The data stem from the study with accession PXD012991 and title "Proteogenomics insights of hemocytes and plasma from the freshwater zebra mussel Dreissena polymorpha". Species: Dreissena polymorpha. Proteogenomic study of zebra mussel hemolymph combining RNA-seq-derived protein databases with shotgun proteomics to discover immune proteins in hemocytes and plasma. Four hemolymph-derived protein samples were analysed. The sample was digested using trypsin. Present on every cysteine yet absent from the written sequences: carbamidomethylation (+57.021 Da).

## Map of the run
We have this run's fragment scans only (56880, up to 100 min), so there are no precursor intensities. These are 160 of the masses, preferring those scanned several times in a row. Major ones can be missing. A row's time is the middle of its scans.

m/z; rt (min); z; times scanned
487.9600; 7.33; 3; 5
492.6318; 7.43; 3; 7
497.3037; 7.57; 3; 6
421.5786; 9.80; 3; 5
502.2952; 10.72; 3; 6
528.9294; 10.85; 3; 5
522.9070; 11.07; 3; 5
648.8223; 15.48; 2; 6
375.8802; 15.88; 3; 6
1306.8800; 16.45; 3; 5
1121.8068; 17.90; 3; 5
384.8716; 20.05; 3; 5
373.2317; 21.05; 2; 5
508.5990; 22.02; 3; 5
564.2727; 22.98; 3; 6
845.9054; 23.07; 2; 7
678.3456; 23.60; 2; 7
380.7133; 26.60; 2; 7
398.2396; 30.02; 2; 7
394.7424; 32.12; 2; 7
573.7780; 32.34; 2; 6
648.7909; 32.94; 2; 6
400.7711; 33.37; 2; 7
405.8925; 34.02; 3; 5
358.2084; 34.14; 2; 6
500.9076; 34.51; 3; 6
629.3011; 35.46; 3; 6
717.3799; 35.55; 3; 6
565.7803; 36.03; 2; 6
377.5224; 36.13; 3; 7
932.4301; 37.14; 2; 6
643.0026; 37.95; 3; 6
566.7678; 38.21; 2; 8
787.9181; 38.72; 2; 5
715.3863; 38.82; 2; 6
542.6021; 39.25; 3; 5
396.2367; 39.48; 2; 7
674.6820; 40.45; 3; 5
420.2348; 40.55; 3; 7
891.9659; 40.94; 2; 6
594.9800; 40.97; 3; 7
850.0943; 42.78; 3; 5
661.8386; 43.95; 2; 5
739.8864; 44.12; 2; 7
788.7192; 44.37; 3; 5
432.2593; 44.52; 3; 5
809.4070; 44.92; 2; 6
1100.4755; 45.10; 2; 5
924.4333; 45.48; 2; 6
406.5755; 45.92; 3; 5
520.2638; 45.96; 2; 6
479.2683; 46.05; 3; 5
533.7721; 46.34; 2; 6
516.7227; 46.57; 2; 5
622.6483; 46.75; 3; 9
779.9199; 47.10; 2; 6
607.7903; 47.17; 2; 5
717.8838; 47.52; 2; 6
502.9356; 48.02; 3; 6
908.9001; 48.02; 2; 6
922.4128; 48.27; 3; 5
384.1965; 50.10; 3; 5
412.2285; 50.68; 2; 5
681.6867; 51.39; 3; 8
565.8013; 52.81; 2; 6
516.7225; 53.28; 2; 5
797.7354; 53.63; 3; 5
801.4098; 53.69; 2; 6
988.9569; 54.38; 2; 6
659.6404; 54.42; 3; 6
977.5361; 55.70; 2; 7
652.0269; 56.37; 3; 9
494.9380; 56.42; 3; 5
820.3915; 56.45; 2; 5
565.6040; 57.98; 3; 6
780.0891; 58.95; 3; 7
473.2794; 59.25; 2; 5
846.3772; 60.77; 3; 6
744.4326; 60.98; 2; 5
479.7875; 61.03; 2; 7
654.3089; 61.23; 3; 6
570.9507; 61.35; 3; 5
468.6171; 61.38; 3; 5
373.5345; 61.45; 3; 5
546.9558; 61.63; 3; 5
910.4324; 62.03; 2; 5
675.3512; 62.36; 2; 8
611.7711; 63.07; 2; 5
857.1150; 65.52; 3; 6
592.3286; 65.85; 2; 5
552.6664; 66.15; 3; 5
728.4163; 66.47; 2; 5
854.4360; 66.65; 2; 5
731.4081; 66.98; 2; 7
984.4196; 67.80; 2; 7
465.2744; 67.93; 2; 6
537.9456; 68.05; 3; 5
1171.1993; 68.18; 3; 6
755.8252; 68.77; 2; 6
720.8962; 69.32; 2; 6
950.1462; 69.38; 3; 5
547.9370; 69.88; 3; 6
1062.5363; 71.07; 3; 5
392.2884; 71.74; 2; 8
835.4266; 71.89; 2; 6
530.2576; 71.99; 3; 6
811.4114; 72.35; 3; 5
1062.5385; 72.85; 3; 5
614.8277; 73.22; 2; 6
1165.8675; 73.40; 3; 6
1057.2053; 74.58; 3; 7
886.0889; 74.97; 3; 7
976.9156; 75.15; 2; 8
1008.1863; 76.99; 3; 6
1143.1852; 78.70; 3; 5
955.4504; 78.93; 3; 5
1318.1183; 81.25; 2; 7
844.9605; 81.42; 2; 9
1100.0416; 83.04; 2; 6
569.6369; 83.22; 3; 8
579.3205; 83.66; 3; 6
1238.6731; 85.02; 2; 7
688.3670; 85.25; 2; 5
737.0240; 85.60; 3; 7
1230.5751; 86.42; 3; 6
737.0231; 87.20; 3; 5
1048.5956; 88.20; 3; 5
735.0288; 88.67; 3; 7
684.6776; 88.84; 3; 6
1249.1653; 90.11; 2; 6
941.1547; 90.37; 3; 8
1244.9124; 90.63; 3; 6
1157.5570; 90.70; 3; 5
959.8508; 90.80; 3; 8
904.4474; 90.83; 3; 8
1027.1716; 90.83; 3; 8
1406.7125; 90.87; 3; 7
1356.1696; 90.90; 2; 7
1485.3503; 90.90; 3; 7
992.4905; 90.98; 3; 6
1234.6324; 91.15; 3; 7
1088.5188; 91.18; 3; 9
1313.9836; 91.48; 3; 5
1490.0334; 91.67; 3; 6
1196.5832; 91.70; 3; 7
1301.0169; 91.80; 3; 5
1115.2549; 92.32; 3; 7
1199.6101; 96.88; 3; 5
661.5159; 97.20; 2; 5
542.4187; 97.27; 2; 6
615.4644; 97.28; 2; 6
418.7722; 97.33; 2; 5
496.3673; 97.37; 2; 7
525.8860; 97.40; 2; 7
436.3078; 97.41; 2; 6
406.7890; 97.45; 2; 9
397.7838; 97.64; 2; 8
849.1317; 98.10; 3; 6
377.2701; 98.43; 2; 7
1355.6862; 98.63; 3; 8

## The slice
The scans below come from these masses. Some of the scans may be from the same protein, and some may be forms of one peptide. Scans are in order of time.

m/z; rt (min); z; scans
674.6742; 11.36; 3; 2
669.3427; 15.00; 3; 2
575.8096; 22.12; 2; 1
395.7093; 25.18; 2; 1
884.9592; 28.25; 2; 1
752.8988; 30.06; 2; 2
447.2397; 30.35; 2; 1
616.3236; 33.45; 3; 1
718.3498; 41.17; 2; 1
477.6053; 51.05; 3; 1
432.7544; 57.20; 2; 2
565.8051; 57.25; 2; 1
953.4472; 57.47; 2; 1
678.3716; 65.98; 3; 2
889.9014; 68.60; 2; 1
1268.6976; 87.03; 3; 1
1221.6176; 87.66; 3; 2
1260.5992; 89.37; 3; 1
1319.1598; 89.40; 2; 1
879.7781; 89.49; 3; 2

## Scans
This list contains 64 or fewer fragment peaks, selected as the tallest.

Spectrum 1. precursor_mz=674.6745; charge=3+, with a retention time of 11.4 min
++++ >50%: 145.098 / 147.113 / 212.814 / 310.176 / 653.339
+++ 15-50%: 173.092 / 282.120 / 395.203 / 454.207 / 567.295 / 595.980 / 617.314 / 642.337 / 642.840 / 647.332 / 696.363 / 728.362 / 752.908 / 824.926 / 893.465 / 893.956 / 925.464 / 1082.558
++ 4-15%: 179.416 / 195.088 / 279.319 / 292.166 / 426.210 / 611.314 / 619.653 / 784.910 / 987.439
Shortlist: {"TASGHLTKPM[Oxidation]RDESGKYK": 0.90}
From: ALIX V-shaped domain-containing protein (DPMN_056792, A0A9D4HTJ0)
Matched peaks:
ion	m/z
y1	147.113
y2	310.176
y12 2+	728.362
y13 2+	784.910
y16 2+	925.464
y16 3+	617.314
b2	173.092
b5	454.207
b6	567.295
y2-H2O	292.166
y12-CH4SO 2+	696.363
y13-CH4SO 2+	752.908
y16-CH4SO 2+	893.465
a2	145.098
a5	426.210
precursor-CH4SO 3+	653.339
int SGH	282.120
int SGHL	395.203

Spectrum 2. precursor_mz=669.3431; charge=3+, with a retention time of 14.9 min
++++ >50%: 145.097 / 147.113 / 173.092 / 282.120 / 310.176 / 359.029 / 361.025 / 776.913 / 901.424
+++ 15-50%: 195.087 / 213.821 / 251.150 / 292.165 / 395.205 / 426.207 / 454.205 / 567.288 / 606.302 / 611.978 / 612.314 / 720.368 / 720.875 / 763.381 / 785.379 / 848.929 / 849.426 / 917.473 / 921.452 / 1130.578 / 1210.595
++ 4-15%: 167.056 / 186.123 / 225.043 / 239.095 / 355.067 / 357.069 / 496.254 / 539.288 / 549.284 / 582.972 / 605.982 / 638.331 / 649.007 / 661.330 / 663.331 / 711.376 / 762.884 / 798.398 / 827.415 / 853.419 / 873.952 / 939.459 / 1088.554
Against scan 1, the neutral mass is about 15.99 Da lighter. The peaks in common include scan 1's b2, b5, b6, y1 and y2. Moved by the same mass, divided by the ion's charge: scan 1's y12 2+ to 720.368, y13 2+ to 776.913, y16 2+ to 917.473, y16 3+ to 611.978.
Shortlist: {"TASGHLTKPMRDESGKYK": 0.90}
From: ALIX V-shaped domain-containing protein (DPMN_056792, A0A9D4HTJ0)
Matched peaks:
ion	m/z
y1	147.113
y2	310.176
y6	711.376
y10	1210.595
y12 2+	720.368
y13 2+	776.913
y15 2+	873.952
y15 3+	582.972
y16 2+	917.473
y16 3+	611.978
b2	173.092
b5	454.205
b6	567.288
b16 2+	848.929
y2-H2O	292.165
y11-NH3 2+	661.330
b6-H2O	549.284
b17-H2O 2+	921.452
a2	145.097
a5	426.207
precursor-H2O 3+	663.331
int GK	186.123
int GH	195.087
int HL	251.150
int SGH	282.120
int SGHL	395.205
y16 3+ iso1	612.314
y12 2+ iso1	720.875

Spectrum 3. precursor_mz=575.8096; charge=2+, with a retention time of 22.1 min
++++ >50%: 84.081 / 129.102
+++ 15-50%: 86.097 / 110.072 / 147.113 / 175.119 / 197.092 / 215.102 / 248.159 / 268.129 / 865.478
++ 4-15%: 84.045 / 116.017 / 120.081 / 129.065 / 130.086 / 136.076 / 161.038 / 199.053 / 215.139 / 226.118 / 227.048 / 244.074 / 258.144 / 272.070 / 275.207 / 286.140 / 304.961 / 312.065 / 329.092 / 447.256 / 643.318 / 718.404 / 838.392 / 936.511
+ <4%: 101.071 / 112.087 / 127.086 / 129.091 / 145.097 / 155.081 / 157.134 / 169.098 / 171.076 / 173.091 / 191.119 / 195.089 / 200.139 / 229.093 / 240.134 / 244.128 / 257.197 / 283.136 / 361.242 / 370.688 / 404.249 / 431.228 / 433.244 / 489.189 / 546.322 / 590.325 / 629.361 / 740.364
Shortlist: {"[Acetyl]-ATAFADKKEK": 0.98}
From: Heat shock 70 kDa protein 12B (DPMN_104247, A0A9D4K2Y5)
Matched peaks:
ion	m/z
y1	147.113
y3	404.249
y6	718.404
y7	865.478
y7 2+	433.244
y8	936.511
b2	215.102
b3	286.140
y1-H2O	129.102
y1-NH3	130.086
y5-H2O	629.361
b2-H2O	197.092
b3-H2O	268.129
a3	258.144
imm E-H2O	84.045
imm K-NH3	84.081
imm F	120.081

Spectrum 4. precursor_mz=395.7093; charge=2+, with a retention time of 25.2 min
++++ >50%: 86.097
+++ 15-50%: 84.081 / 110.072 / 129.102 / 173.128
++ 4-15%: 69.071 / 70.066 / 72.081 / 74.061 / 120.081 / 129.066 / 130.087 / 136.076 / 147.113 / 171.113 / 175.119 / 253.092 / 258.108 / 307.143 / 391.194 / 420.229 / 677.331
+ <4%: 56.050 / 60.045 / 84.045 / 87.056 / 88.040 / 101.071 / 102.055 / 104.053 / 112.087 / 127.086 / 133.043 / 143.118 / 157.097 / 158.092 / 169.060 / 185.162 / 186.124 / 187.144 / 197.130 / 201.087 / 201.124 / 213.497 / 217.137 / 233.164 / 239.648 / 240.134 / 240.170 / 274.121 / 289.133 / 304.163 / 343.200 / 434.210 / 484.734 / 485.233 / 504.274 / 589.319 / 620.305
Shortlist: {"IGAEICK": 0.99}
From: Caspase-8 (DPMN_182807, A0A9D4DGD4)
Matched peaks:
ion	m/z
y1	147.113
y2	307.143
y3	420.229
y5	620.305
y6	677.331
b2	171.113
y1-H2O	129.102
y1-NH3	130.087
y2-H2O	289.133
a2	143.118
int GAE	258.108
imm E-H2O	84.045
imm K-NH3	84.081
imm L/I	86.097
imm E	102.055
imm C(cam)	133.043

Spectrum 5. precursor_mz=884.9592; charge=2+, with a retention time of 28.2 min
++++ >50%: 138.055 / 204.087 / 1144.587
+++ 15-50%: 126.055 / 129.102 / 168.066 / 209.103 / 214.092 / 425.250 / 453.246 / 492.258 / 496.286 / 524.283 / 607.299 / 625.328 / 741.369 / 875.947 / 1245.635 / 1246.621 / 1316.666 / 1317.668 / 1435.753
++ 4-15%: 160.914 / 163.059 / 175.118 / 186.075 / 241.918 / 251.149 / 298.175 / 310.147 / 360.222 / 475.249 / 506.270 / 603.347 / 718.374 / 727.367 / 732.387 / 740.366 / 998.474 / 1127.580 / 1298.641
Shortlist: {"TTLHATPSLDEKDNVK": 0.99}
From: Caspase-8 (DPMN_182807, A0A9D4DGD4)
Matched peaks:
ion	m/z
y3	360.222
y4	475.249
y5	603.347
y6	732.387
y10	1144.587
y11	1245.635
y12	1316.666
y13 2+	727.367
b4	453.246
b5	524.283
b6	625.328
y1-H2O	129.102
y12-H2O	1298.641
y13-H2O 2+	718.374
b3-H2O	298.175
b5-H2O	506.270
a4	425.250
a5	496.286
precursor-H2O 2+	875.947
y12 iso1	1317.668

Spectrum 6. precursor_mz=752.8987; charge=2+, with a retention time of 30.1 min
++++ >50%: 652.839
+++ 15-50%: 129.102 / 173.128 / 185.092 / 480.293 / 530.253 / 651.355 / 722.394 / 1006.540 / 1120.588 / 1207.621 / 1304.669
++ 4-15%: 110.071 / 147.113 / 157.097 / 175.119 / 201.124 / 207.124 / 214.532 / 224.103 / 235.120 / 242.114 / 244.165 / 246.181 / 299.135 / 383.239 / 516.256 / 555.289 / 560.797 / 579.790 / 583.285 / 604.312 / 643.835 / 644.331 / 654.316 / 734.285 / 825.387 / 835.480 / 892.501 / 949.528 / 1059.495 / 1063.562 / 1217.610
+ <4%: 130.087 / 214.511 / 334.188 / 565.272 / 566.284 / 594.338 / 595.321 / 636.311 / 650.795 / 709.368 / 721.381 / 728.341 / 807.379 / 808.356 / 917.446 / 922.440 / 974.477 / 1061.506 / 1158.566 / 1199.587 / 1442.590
Shortlist: {"SLPSGGGGGLAGNPHVK": 0.99}
From: ALIX V-shaped domain-containing protein (DPMN_056792, A0A9D4HTJ0)
Matched peaks:
ion	m/z
y1	147.113
y2	246.181
y3	383.239
y4	480.293
y5	594.338
y6	651.355
y7	722.394
y8	835.480
y9	892.501
y10	949.528
y11	1006.540
y12	1063.562
y13	1120.588
y13 2+	560.797
y14	1207.621
y14 2+	604.312
y15	1304.669
y15 2+	652.839
b2	201.124
y1-H2O	129.102
y1-NH3	130.087
y15-H2O 2+	643.835
y15-NH3 2+	644.331
a2	173.128
int PS-CO	157.097
int PS	185.092
int PH-CO	207.124
int PSG-H2O	224.103
int PH	235.120
int PSG	242.114
int PSGG	299.135
int PHV	334.188
imm H	110.071

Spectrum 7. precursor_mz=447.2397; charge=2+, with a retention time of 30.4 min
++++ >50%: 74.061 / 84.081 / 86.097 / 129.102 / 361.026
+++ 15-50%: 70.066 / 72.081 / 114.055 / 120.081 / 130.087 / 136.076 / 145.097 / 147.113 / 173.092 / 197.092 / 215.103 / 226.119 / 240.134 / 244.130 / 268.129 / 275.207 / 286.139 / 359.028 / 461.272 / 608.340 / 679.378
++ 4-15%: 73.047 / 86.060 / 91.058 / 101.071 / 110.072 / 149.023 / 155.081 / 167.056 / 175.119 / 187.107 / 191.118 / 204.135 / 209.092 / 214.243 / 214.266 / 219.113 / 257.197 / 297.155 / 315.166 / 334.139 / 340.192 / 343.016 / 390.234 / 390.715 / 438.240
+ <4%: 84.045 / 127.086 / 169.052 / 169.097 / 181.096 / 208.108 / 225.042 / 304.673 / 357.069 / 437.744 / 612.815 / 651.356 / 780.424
Compared with scan 3, the neutral mass is about 257.14 Da lighter. Shared peaks include that scan's b2, b3 and y1. Shifted by that mass, divided by the ion's charge: scan 3's y6 to 461.272 (y4 here), y7 to 608.340 (y5 here), y7 2+ to 304.673 (y5 2+ here), y8 to 679.378 (y6 here).
Shortlist: {"[Acetyl]-ATAFADKK": 0.99}
From: Heat shock 70 kDa protein 12B (DPMN_104247, A0A9D4K2Y5)
Matched peaks:
ion	m/z
y1	147.113
y2	275.207
y3	390.234
y4	461.272
y5	608.340
y5 2+	304.673
y6	679.378
y6 2+	340.192
y7	780.424
y7 2+	390.715
b1	114.055
b2	215.103
b3	286.139
y1-H2O	129.102
y1-NH3	130.087
y2-H2O	257.197
b2-H2O	197.092
b3-H2O	268.129
a1	86.060
a2	187.107
int ADK	315.166
int FAD	334.139
imm T	74.061
imm K-NH3	84.081
imm F	120.081

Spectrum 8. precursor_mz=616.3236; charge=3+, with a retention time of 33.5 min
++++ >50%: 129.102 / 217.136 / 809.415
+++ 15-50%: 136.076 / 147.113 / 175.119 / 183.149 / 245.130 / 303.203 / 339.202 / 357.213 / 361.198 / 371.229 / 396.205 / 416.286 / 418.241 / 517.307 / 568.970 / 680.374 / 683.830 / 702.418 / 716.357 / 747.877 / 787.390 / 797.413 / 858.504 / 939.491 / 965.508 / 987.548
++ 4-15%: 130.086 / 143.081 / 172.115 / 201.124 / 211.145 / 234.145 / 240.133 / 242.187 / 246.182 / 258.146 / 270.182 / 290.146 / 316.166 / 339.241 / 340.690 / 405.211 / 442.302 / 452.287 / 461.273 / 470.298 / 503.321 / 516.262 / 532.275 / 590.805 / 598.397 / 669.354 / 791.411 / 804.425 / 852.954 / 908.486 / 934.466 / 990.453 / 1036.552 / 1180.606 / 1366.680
Shortlist: {"AAPLKAN[Deamidated]GSAGVEYVKDR": 0.95}
From: Caspase-8 (DPMN_182807, A0A9D4DGD4)
Matched peaks:
ion	m/z
y1	175.119
y2	290.146
y3	418.241
y4	517.307
y5	680.374
y5 2+	340.690
y6	809.415
y6 2+	405.211
y7	908.486
y8	965.508
y9	1036.552
y11	1180.606
y11 2+	590.805
y13	1366.680
y13 2+	683.830
y14 2+	747.877
y15 2+	804.425
y16 2+	852.954
y16 3+	568.970
b2	143.081
b3	240.133
b11	939.491
y6-H2O	791.411
y6-H2O 2+	396.205
int PLK	339.241
imm Y	136.076

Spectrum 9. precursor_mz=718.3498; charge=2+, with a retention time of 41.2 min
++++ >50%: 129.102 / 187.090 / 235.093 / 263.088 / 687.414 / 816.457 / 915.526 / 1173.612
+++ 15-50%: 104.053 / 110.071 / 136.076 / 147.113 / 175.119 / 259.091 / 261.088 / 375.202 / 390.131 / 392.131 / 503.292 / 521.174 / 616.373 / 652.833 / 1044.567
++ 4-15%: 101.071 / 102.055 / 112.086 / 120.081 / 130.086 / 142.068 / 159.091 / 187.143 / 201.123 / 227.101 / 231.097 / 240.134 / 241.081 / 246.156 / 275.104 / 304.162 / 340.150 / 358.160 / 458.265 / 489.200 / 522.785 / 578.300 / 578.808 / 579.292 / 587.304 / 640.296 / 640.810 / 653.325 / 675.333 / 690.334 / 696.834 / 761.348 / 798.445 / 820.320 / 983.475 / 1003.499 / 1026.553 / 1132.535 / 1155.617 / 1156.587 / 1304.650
Shortlist: {"MMEEVEAIKAER": 0.99}
From: ALIX V-shaped domain-containing protein (DPMN_056792, A0A9D4HTJ0)
Matched peaks:
ion	m/z
y1	175.119
y2	304.162
y3	375.202
y4	503.292
y5	616.373
y6	687.414
y7	816.457
y8	915.526
y8 2+	458.265
y9	1044.567
y9 2+	522.785
y10	1173.612
y10 2+	587.304
y11	1304.650
y11 2+	652.833
b2	263.088
b3	392.131
b4	521.174
b7	820.320
b10	1132.535
y7-H2O	798.445
y9-H2O	1026.553
y10-NH3	1156.587
y10-H2O 2+	578.300
a2	235.093
int EE-CO	231.097
int EE-H2O	241.081
int EE	259.091
int ME	261.088
int EEV-H2O	340.150
int EEV	358.160
int MEE	390.131
int MEEV	489.200
imm E	102.055
imm M	104.053
imm R-NH3	112.086

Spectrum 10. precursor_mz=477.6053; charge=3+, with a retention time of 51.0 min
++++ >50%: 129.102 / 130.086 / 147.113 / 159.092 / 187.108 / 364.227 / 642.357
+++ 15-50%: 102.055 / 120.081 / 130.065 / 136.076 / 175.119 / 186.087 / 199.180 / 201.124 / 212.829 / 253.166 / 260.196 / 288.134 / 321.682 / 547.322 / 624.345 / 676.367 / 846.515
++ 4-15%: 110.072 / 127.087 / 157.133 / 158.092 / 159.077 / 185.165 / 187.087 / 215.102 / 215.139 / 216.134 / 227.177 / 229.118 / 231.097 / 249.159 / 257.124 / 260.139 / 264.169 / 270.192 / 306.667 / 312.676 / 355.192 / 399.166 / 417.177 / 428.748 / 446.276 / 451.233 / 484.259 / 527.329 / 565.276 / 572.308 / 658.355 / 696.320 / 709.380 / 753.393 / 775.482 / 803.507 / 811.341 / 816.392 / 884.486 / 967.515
Shortlist: {"LRKEDIETWLK": 0.99}
From: Uncharacterized protein (DPMN_106691, A0A9D4QJ81)
Matched peaks:
ion	m/z
y1	147.113
y2	260.196
y3	446.276
y4	547.322
y5	676.367
b2	270.192
b4	527.329
b4 2+	264.169
b5	642.357
b5 2+	321.682
b7	884.486
y1-H2O	129.102
y1-NH3	130.086
y5-H2O	658.355
y9-H2O 2+	572.308
b2-NH3	253.166
b2-NH3 2+	127.087
b5-H2O	624.345
b5-H2O 2+	312.676
b8-H2O	967.515
b8-H2O 2+	484.259
int DI-CO	201.124
int DI	229.118
int ET	231.097
int TW-CO	260.139
int TW	288.134
int ETW-H2O	399.166
int ETW	417.177
imm E	102.055
imm W	159.092

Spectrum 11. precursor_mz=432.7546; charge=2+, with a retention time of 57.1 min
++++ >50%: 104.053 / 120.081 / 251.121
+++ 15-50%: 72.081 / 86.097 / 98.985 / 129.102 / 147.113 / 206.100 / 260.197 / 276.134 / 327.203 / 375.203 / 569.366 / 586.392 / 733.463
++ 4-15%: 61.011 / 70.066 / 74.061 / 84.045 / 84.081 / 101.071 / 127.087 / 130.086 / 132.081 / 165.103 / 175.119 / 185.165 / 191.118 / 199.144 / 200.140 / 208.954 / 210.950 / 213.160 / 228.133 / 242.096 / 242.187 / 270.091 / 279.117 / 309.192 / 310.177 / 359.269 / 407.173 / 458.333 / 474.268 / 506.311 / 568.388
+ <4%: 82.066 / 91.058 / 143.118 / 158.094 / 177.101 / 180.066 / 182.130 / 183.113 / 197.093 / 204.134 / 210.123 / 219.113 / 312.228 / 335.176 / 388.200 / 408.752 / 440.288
Shortlist: {"MFQVVLK": 0.99}
From: Caspase-8 (DPMN_182807, A0A9D4DGD4)
Matched peaks:
ion	m/z
y1	147.113
y2	260.197
y3	359.269
y4	458.333
y5	586.392
y6	733.463
b2	279.117
b3	407.173
y1-H2O	129.102
y1-NH3	130.086
y2-H2O	242.187
y5-NH3	569.366
a2	251.121
int VL-CO	185.165
int VV	199.144
int QV-CO	200.140
int VL	213.160
int QV	228.133
int FQ	276.134
int VVL	312.228
int QVV	327.203
int FQV	375.203
int QVVL	440.288
int FQVV	474.268
imm V	72.081
imm Q-NH3	84.045
imm K-NH3	84.081
imm L/I	86.097
imm Q	101.071
imm M	104.053
imm F	120.081

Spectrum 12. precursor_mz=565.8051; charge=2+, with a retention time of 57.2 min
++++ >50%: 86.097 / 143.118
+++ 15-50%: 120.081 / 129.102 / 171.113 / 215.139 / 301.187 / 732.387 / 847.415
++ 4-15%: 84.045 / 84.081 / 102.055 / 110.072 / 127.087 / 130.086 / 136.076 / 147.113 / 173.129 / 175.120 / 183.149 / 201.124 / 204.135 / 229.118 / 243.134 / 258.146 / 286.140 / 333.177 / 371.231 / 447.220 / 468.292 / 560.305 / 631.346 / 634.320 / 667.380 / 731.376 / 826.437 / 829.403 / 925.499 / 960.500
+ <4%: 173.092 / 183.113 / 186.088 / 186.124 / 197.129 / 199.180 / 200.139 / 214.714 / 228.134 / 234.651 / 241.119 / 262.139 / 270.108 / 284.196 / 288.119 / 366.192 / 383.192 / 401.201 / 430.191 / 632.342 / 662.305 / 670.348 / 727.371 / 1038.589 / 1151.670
Shortlist: {"GILDTAINADK": 0.99}
From: ALIX V-shaped domain-containing protein (DPMN_056792, A0A9D4HTJ0)
Matched peaks:
ion	m/z
y1	147.113
y2	262.139
y3	333.177
y4	447.220
y5	560.305
y6	631.346
y7	732.387
y8	847.415
y9	960.500
b2	171.113
b3	284.196
y1-H2O	129.102
y1-NH3	130.086
y4-NH3	430.191
y8-H2O	829.403
a2	143.118
int TA	173.092
int NA	186.088
int IN-CO	200.139
int LD-CO	201.124
int IN	228.134
int LD	229.118
int DTA-H2O	270.108
int DTA	288.119
int LDTA	401.201
imm K-NH3	84.081
imm L/I	86.097

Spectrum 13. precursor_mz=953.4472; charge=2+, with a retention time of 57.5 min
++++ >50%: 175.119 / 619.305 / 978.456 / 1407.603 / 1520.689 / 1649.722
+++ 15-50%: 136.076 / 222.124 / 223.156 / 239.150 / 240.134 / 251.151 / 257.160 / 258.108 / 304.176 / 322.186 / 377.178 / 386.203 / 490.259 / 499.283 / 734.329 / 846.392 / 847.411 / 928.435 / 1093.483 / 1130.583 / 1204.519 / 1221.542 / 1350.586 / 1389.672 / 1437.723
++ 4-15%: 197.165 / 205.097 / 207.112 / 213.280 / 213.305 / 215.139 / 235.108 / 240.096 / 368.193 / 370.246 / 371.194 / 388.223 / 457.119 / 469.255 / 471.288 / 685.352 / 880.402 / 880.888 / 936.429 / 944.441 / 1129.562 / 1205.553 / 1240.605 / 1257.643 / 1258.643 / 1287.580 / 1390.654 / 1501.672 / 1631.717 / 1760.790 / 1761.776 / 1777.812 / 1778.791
Shortlist: {"KQELGEQDMIDELSDR": 0.99}
From: Caspase-8 (DPMN_182807, A0A9D4DGD4)
Matched peaks:
ion	m/z
y1	175.119
y3	377.178
y4	490.259
y5	619.305
y6	734.329
y7	847.411
y8	978.456
y9	1093.483
y10	1221.542
y11	1350.586
y12	1407.603
y13	1520.689
y14	1649.722
b2	257.160
b3	386.203
b4	499.283
b6	685.352
b8	928.435
b11	1287.580
y10-NH3	1204.519
y14-H2O	1631.717
y15-H2O 2+	880.402
y15-NH3 2+	880.888
b2-H2O	239.150
b2-NH3	240.134
b3-H2O	368.193
precursor-H2O 2+	944.441
int QE-H2O	240.096
int QE	258.108
int QEL	371.194

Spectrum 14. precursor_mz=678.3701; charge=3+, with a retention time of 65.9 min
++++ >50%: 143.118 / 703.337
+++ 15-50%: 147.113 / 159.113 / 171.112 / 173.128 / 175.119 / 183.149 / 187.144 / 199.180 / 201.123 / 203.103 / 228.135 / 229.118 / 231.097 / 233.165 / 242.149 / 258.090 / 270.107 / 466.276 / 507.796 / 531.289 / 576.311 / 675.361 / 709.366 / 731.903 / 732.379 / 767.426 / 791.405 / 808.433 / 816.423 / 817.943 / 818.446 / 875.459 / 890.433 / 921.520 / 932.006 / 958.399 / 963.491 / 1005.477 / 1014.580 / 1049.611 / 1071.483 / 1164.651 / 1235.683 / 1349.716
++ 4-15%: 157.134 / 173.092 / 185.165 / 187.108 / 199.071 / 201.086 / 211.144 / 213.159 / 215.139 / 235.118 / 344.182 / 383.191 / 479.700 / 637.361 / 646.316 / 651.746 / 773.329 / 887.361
Compared with scan 12, this peptide measures about 902.49 Da heavier. Recurring here: that scan's b2. Moved by the same mass: scan 12's y1 to 1049.611 (y8 here), y2 to 1164.651 (y9 here), y3 to 1235.683 (y10 here), y4 to 1349.716 (y11 here).
Shortlist: {"GILDTAINADKIVQDKYR": 0.99}
From: ALIX V-shaped domain-containing protein (DPMN_056792, A0A9D4HTJ0)
Matched peaks:
ion	m/z
y1	175.119
y3	466.276
y5	709.366
y6	808.433
y7	921.520
y8	1049.611
y9	1164.651
y10	1235.683
y11	1349.716
y11 2+	675.361
y12 2+	731.903
y13 2+	767.426
y14 2+	817.943
y15 2+	875.459
y16 2+	932.006
b2	171.112
y6-NH3	791.405
a2	143.118
y14 2+ iso1	818.446

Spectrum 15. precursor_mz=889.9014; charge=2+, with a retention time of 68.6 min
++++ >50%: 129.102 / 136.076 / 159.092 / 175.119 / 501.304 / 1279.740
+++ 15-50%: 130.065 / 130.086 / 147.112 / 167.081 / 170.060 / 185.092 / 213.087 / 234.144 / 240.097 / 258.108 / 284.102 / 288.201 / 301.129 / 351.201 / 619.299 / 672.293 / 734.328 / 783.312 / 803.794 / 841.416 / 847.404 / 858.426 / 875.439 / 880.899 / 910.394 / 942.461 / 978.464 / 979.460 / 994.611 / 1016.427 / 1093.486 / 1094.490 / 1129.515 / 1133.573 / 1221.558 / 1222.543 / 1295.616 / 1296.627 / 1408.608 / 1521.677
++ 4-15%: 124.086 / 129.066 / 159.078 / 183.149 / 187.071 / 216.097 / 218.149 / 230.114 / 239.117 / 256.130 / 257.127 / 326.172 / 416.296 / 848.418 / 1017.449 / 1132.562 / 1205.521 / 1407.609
Shortlist: {"QELGEQDMIDELSDR as its M+1 isotope": 0.98}
From: Caspase-8 (DPMN_182807, A0A9D4DGD4)
Matched peaks:
ion	m/z
y1	175.119
y5	619.299
y6	734.328
y7	847.404
y8	978.464
y9	1093.486
y10	1221.558
y12	1407.609
b2	258.108
b2-H2O	240.097
b7-NH3	783.312
a2	230.114
precursor-NH3 2+	880.899
y8 iso1	979.460
y9 iso1	1094.490
y12 iso1	1408.608

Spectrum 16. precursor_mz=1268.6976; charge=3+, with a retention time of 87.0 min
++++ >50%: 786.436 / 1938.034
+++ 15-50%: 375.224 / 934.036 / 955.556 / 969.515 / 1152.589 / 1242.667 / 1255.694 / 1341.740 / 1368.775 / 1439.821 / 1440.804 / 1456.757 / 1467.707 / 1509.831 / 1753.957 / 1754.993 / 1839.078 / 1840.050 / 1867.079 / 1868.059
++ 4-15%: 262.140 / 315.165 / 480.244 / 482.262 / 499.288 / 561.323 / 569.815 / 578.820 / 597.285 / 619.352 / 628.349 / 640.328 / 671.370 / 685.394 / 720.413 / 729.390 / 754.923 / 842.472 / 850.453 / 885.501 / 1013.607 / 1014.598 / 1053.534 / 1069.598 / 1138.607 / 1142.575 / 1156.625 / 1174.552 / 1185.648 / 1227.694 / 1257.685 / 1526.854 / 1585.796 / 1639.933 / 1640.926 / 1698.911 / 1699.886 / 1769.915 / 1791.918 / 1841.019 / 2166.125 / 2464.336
Shortlist: {"LREQTTLLNSVLASLNLPAALEDVGGDKVPQSVLDK": 0.99}
From: ALIX V-shaped domain-containing protein (DPMN_056792, A0A9D4HTJ0)
Matched peaks:
ion	m/z
y2	262.140
y3	375.224
y5	561.323
y7	786.436
y8	885.501
y9	1013.607
y11	1185.648
y12	1242.667
y13	1341.740
y13 2+	671.370
y14	1456.757
y15	1585.796
y16	1698.911
y17	1769.915
y19	1938.034
y19 2+	969.515
b5	628.349
b6	729.390
b7	842.472
b8	955.556
b9	1069.598
b10	1156.625
b10 2+	578.820
b11	1255.694
b12	1368.775
b13	1439.821
b13 2+	720.413
b14	1526.854
b15	1639.933
b16	1753.957
b17	1867.079
b17 2+	934.036
b29 2+	1509.831
b10-H2O	1138.607
b10-H2O 2+	569.815
b11-H2O 2+	619.352
b14-H2O 2+	754.923
a17	1839.078
int LNS	315.165
int PAALE	482.262
int PAALED	597.285
int PQSVLD	640.328
b15 iso1	1640.926

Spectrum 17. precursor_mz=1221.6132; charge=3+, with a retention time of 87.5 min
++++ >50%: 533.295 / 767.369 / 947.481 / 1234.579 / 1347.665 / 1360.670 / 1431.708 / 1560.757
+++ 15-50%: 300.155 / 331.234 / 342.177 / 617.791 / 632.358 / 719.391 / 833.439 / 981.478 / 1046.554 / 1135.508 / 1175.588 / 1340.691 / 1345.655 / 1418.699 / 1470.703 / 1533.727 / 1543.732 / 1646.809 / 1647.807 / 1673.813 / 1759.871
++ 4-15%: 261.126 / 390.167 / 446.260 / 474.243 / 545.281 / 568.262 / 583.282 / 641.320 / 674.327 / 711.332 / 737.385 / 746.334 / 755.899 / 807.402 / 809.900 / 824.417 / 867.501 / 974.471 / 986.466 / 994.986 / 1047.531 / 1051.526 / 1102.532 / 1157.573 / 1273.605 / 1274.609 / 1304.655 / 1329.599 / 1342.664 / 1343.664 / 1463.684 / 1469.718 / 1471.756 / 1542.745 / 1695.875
Shortlist: {"LM[Oxidation]EYPRDVDVIADLLN[Deamidated]NIEAGQEVNNSVSDLAK as its M+1 isotope": 0.40, "LM[Oxidation]EYPRDVDVIADLLNNIEAGQEVNNSVSDLAK as its M+2 isotope": 0.30, "LM[Oxidation]EYPRDVDVIADLLNN[Deamidated]IEAGQEVNNSVSDLAK as its M+1 isotope": 0.15}
From: Caspase-8 (DPMN_182807, A0A9D4DGD4)
Matched peaks, taking the likeliest candidate:
ion	m/z
y3	331.234
y4	446.260
y5	533.295
y6	632.358
y7	719.391
y8	833.439
y9	947.481
y9 2+	474.243
y10	1046.554
y11	1175.588
y13	1360.670
y14	1431.708
y15	1560.757
y16	1673.813
b2	261.126
b3	390.167
b9	1135.508
b9 2+	568.262
b10	1234.579
b10 2+	617.791
b11	1347.665
b11 2+	674.327
b12	1418.699
b13	1533.727
b13 2+	767.369
b14	1646.809
b15	1759.871
b17 2+	994.986
b18 2+	1051.526
y11-H2O	1157.573
y13-H2O	1342.664
y13-NH3	1343.664
y15-H2O	1542.745
y15-NH3	1543.732
b13-CH4SO	1469.718
b17-NH3 2+	986.466
b26-NH3 2+	1463.684
int IAD	300.155
int PRDVD	583.282
b14 iso1	1647.807

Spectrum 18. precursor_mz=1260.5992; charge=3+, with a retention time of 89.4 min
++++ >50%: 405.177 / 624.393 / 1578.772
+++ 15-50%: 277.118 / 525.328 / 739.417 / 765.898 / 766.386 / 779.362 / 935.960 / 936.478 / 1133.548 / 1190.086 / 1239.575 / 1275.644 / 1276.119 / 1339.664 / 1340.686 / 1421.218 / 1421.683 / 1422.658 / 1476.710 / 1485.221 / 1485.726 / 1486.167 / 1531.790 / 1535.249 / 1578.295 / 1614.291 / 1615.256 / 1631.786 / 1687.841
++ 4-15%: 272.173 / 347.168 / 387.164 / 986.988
Shortlist: {"FEQFASVQ[Deamidated]YEGIIYMTPQDFLESVTDDVPRPR as its M+1 isotope": 0.65, "FEQFASVQYEGIIYMTPQ[Deamidated]DFLESVTDDVPRPR as its M+1 isotope": 0.25}
From: Uncharacterized protein (DPMN_106691, A0A9D4QJ81)
Matched peaks, taking the likeliest candidate:
ion	m/z
y2	272.173
y4	525.328
y5	624.393
y6	739.417
y13 2+	765.898
y16 2+	935.960
y19 2+	1133.548
y20 2+	1190.086
y23 2+	1339.664
y24 2+	1421.218
y25 2+	1485.726
y26 2+	1535.249
y27 2+	1578.772
y28 2+	1614.291
y29 2+	1687.841
b2	277.118
b3	405.177
y25-H2O 2+	1476.710
b3-H2O	387.164

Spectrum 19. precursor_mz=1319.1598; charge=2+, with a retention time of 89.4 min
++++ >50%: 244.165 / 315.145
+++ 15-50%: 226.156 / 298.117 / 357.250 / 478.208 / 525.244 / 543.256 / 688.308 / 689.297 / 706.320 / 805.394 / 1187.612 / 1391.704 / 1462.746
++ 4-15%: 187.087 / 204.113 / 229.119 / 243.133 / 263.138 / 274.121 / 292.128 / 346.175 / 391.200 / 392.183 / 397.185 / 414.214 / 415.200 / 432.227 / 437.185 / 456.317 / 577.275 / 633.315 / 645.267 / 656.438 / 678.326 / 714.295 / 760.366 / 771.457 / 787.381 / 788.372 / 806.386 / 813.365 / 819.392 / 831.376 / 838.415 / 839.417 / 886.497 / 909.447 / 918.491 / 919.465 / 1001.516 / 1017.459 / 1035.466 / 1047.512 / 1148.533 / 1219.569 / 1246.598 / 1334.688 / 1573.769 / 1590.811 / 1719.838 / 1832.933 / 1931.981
Shortlist: {"EVWQYVLEQAGFSVDDDSLVIPK": 0.99}
From: Caspase-8 (DPMN_182807, A0A9D4DGD4)
Matched peaks:
ion	m/z
y2	244.165
y3	357.250
y4	456.317
y6	656.438
y7	771.457
y8	886.497
y9	1001.516
y11	1187.612
y12	1334.688
y13	1391.704
y14	1462.746
y15	1590.811
y16	1719.838
y17	1832.933
y18	1931.981
b2	229.119
b3	415.200
b4	543.256
b5	706.320
b6	805.394
b8	1047.512
b10	1246.598
y2-H2O	226.156
y15-NH3	1573.769
b3-H2O	397.185
b4-H2O	525.244
b5-H2O	688.308
b5-NH3	689.297
b6-H2O	787.381
b6-NH3	788.372
a5	678.326
int LE	243.133
int YV	263.138
int QY	292.128
int WQ	315.145
int QYV	391.200
int VWQ	414.214
int WQY	478.208
int VWQY	577.275

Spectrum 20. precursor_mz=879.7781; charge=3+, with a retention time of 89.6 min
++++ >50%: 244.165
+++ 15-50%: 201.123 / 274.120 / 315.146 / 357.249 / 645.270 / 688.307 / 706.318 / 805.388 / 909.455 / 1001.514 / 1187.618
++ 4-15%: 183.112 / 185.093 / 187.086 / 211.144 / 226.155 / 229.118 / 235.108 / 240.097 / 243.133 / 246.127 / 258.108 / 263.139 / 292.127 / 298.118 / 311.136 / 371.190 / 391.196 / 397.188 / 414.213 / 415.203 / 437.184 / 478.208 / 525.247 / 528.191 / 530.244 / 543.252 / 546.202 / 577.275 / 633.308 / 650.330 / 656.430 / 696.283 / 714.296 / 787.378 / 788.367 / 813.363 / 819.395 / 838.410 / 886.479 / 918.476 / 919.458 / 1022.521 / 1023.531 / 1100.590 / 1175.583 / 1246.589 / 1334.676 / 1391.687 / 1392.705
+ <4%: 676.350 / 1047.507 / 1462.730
Same neutral mass as scan 19, at another charge and at about the same time. Recurring here: that scan's y3, y6, y8, y9, y11, y12, y13 and y14.
Shortlist: {"EVWQYVLEQAGFSVDDDSLVIPK": 0.99}
From: Caspase-8 (DPMN_182807, A0A9D4DGD4)
Matched peaks:
ion	m/z
y2	244.165
y3	357.249
y6	656.430
y8	886.479
y9	1001.514
y10	1100.590
y11	1187.618
y12	1334.676
y13	1391.687
y14	1462.730
b2	229.118
b3	415.203
b4	543.252
b5	706.318
b6	805.388
b7	918.476
b8	1047.507
b9	1175.583
b10	1246.589
y2-H2O	226.155
b3-H2O	397.188
b4-H2O	525.247
b5-H2O	688.307
b6-H2O	787.378
b6-NH3	788.367
a2	201.123
int IP	211.144
int FS	235.108
int EQ-H2O	240.097
int LE	243.133
int EQ	258.108
int YV	263.139
int QY	292.127
int WQ	315.146
int LEQ	371.190
int QYV	391.196
int VWQ	414.213
int WQY	478.208
int VWQY	577.275

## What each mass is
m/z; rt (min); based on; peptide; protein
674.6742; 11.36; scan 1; TASGHLTKPM[Oxidation]RDESGKYK; ALIX V-shaped domain-containing protein (A0A9D4HTJ0)
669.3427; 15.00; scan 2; TASGHLTKPMRDESGKYK; ALIX V-shaped domain-containing protein (A0A9D4HTJ0)
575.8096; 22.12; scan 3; [Acetyl]-ATAFADKKEK; Heat shock 70 kDa protein 12B (A0A9D4K2Y5)
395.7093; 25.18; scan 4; IGAEICK; Caspase-8 (A0A9D4DGD4)
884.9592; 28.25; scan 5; TTLHATPSLDEKDNVK; Caspase-8 (A0A9D4DGD4)
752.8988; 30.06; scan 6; SLPSGGGGGLAGNPHVK; ALIX V-shaped domain-containing protein (A0A9D4HTJ0)
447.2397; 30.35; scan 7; [Acetyl]-ATAFADKK; Heat shock 70 kDa protein 12B (A0A9D4K2Y5)
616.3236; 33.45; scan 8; AAPLKAN[Deamidated]GSAGVEYVKDR; Caspase-8 (A0A9D4DGD4)
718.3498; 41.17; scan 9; MMEEVEAIKAER; ALIX V-shaped domain-containing protein (A0A9D4HTJ0)
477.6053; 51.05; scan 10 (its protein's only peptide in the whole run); LRKEDIETWLK; Uncharacterized protein (A0A9D4QJ81) (rests on one peptide)
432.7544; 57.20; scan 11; MFQVVLK; Caspase-8 (A0A9D4DGD4)
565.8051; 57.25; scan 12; GILDTAINADK; ALIX V-shaped domain-containing protein (A0A9D4HTJ0)
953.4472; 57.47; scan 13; KQELGEQDMIDELSDR; Caspase-8 (A0A9D4DGD4)
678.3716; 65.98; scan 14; GILDTAINADKIVQDKYR; ALIX V-shaped domain-containing protein (A0A9D4HTJ0)
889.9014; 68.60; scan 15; QELGEQDMIDELSDR as its M+1 isotope; Caspase-8 (A0A9D4DGD4)
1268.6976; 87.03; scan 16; LREQTTLLNSVLASLNLPAALEDVGGDKVPQSVLDK; ALIX V-shaped domain-containing protein (A0A9D4HTJ0)
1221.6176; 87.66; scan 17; LM[Oxidation]EYPRDVDVIADLLN[Deamidated]NIEAGQEVNNSVSDLAK as its M+1 isotope (uncertain); Caspase-8 (A0A9D4DGD4)
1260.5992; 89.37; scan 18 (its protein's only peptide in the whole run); FEQFASVQ[Deamidated]YEGIIYMTPQDFLESVTDDVPRPR as its M+1 isotope (uncertain); Uncharacterized protein (A0A9D4QJ81) (rests on one peptide)
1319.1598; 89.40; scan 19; EVWQYVLEQAGFSVDDDSLVIPK; Caspase-8 (A0A9D4DGD4)
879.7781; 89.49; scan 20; EVWQYVLEQAGFSVDDDSLVIPK; Caspase-8 (A0A9D4DGD4)

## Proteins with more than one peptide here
- Scans 1, 2, 6, 9, 12, 14 and 16: 6 peptides of ALIX V-shaped domain-containing protein (DPMN_056792, A0A9D4HTJ0). These scans cover residues 48-83, 142-177, 196-212 and 217-228 of its 336 residues.
- Scans 3 and 7: 2 peptides of Heat shock 70 kDa protein 12B (DPMN_104247, A0A9D4K2Y5). These scans cover residues 2-11 of its 232 residues.
- Scans 4, 5, 8, 11, 13, 15, 17, 19 and 20: 8 peptides of Caspase-8 (DPMN_182807, A0A9D4DGD4). These scans cover residues 336-358, 414-420, 444-459, 508-525, 614-646 and 653-675 of its 780 residues.
- Scans 10 and 18: 2 peptides of Uncharacterized protein (DPMN_106691, A0A9D4QJ81). These scans cover residues 106-137 and 143-153 of its 188 residues.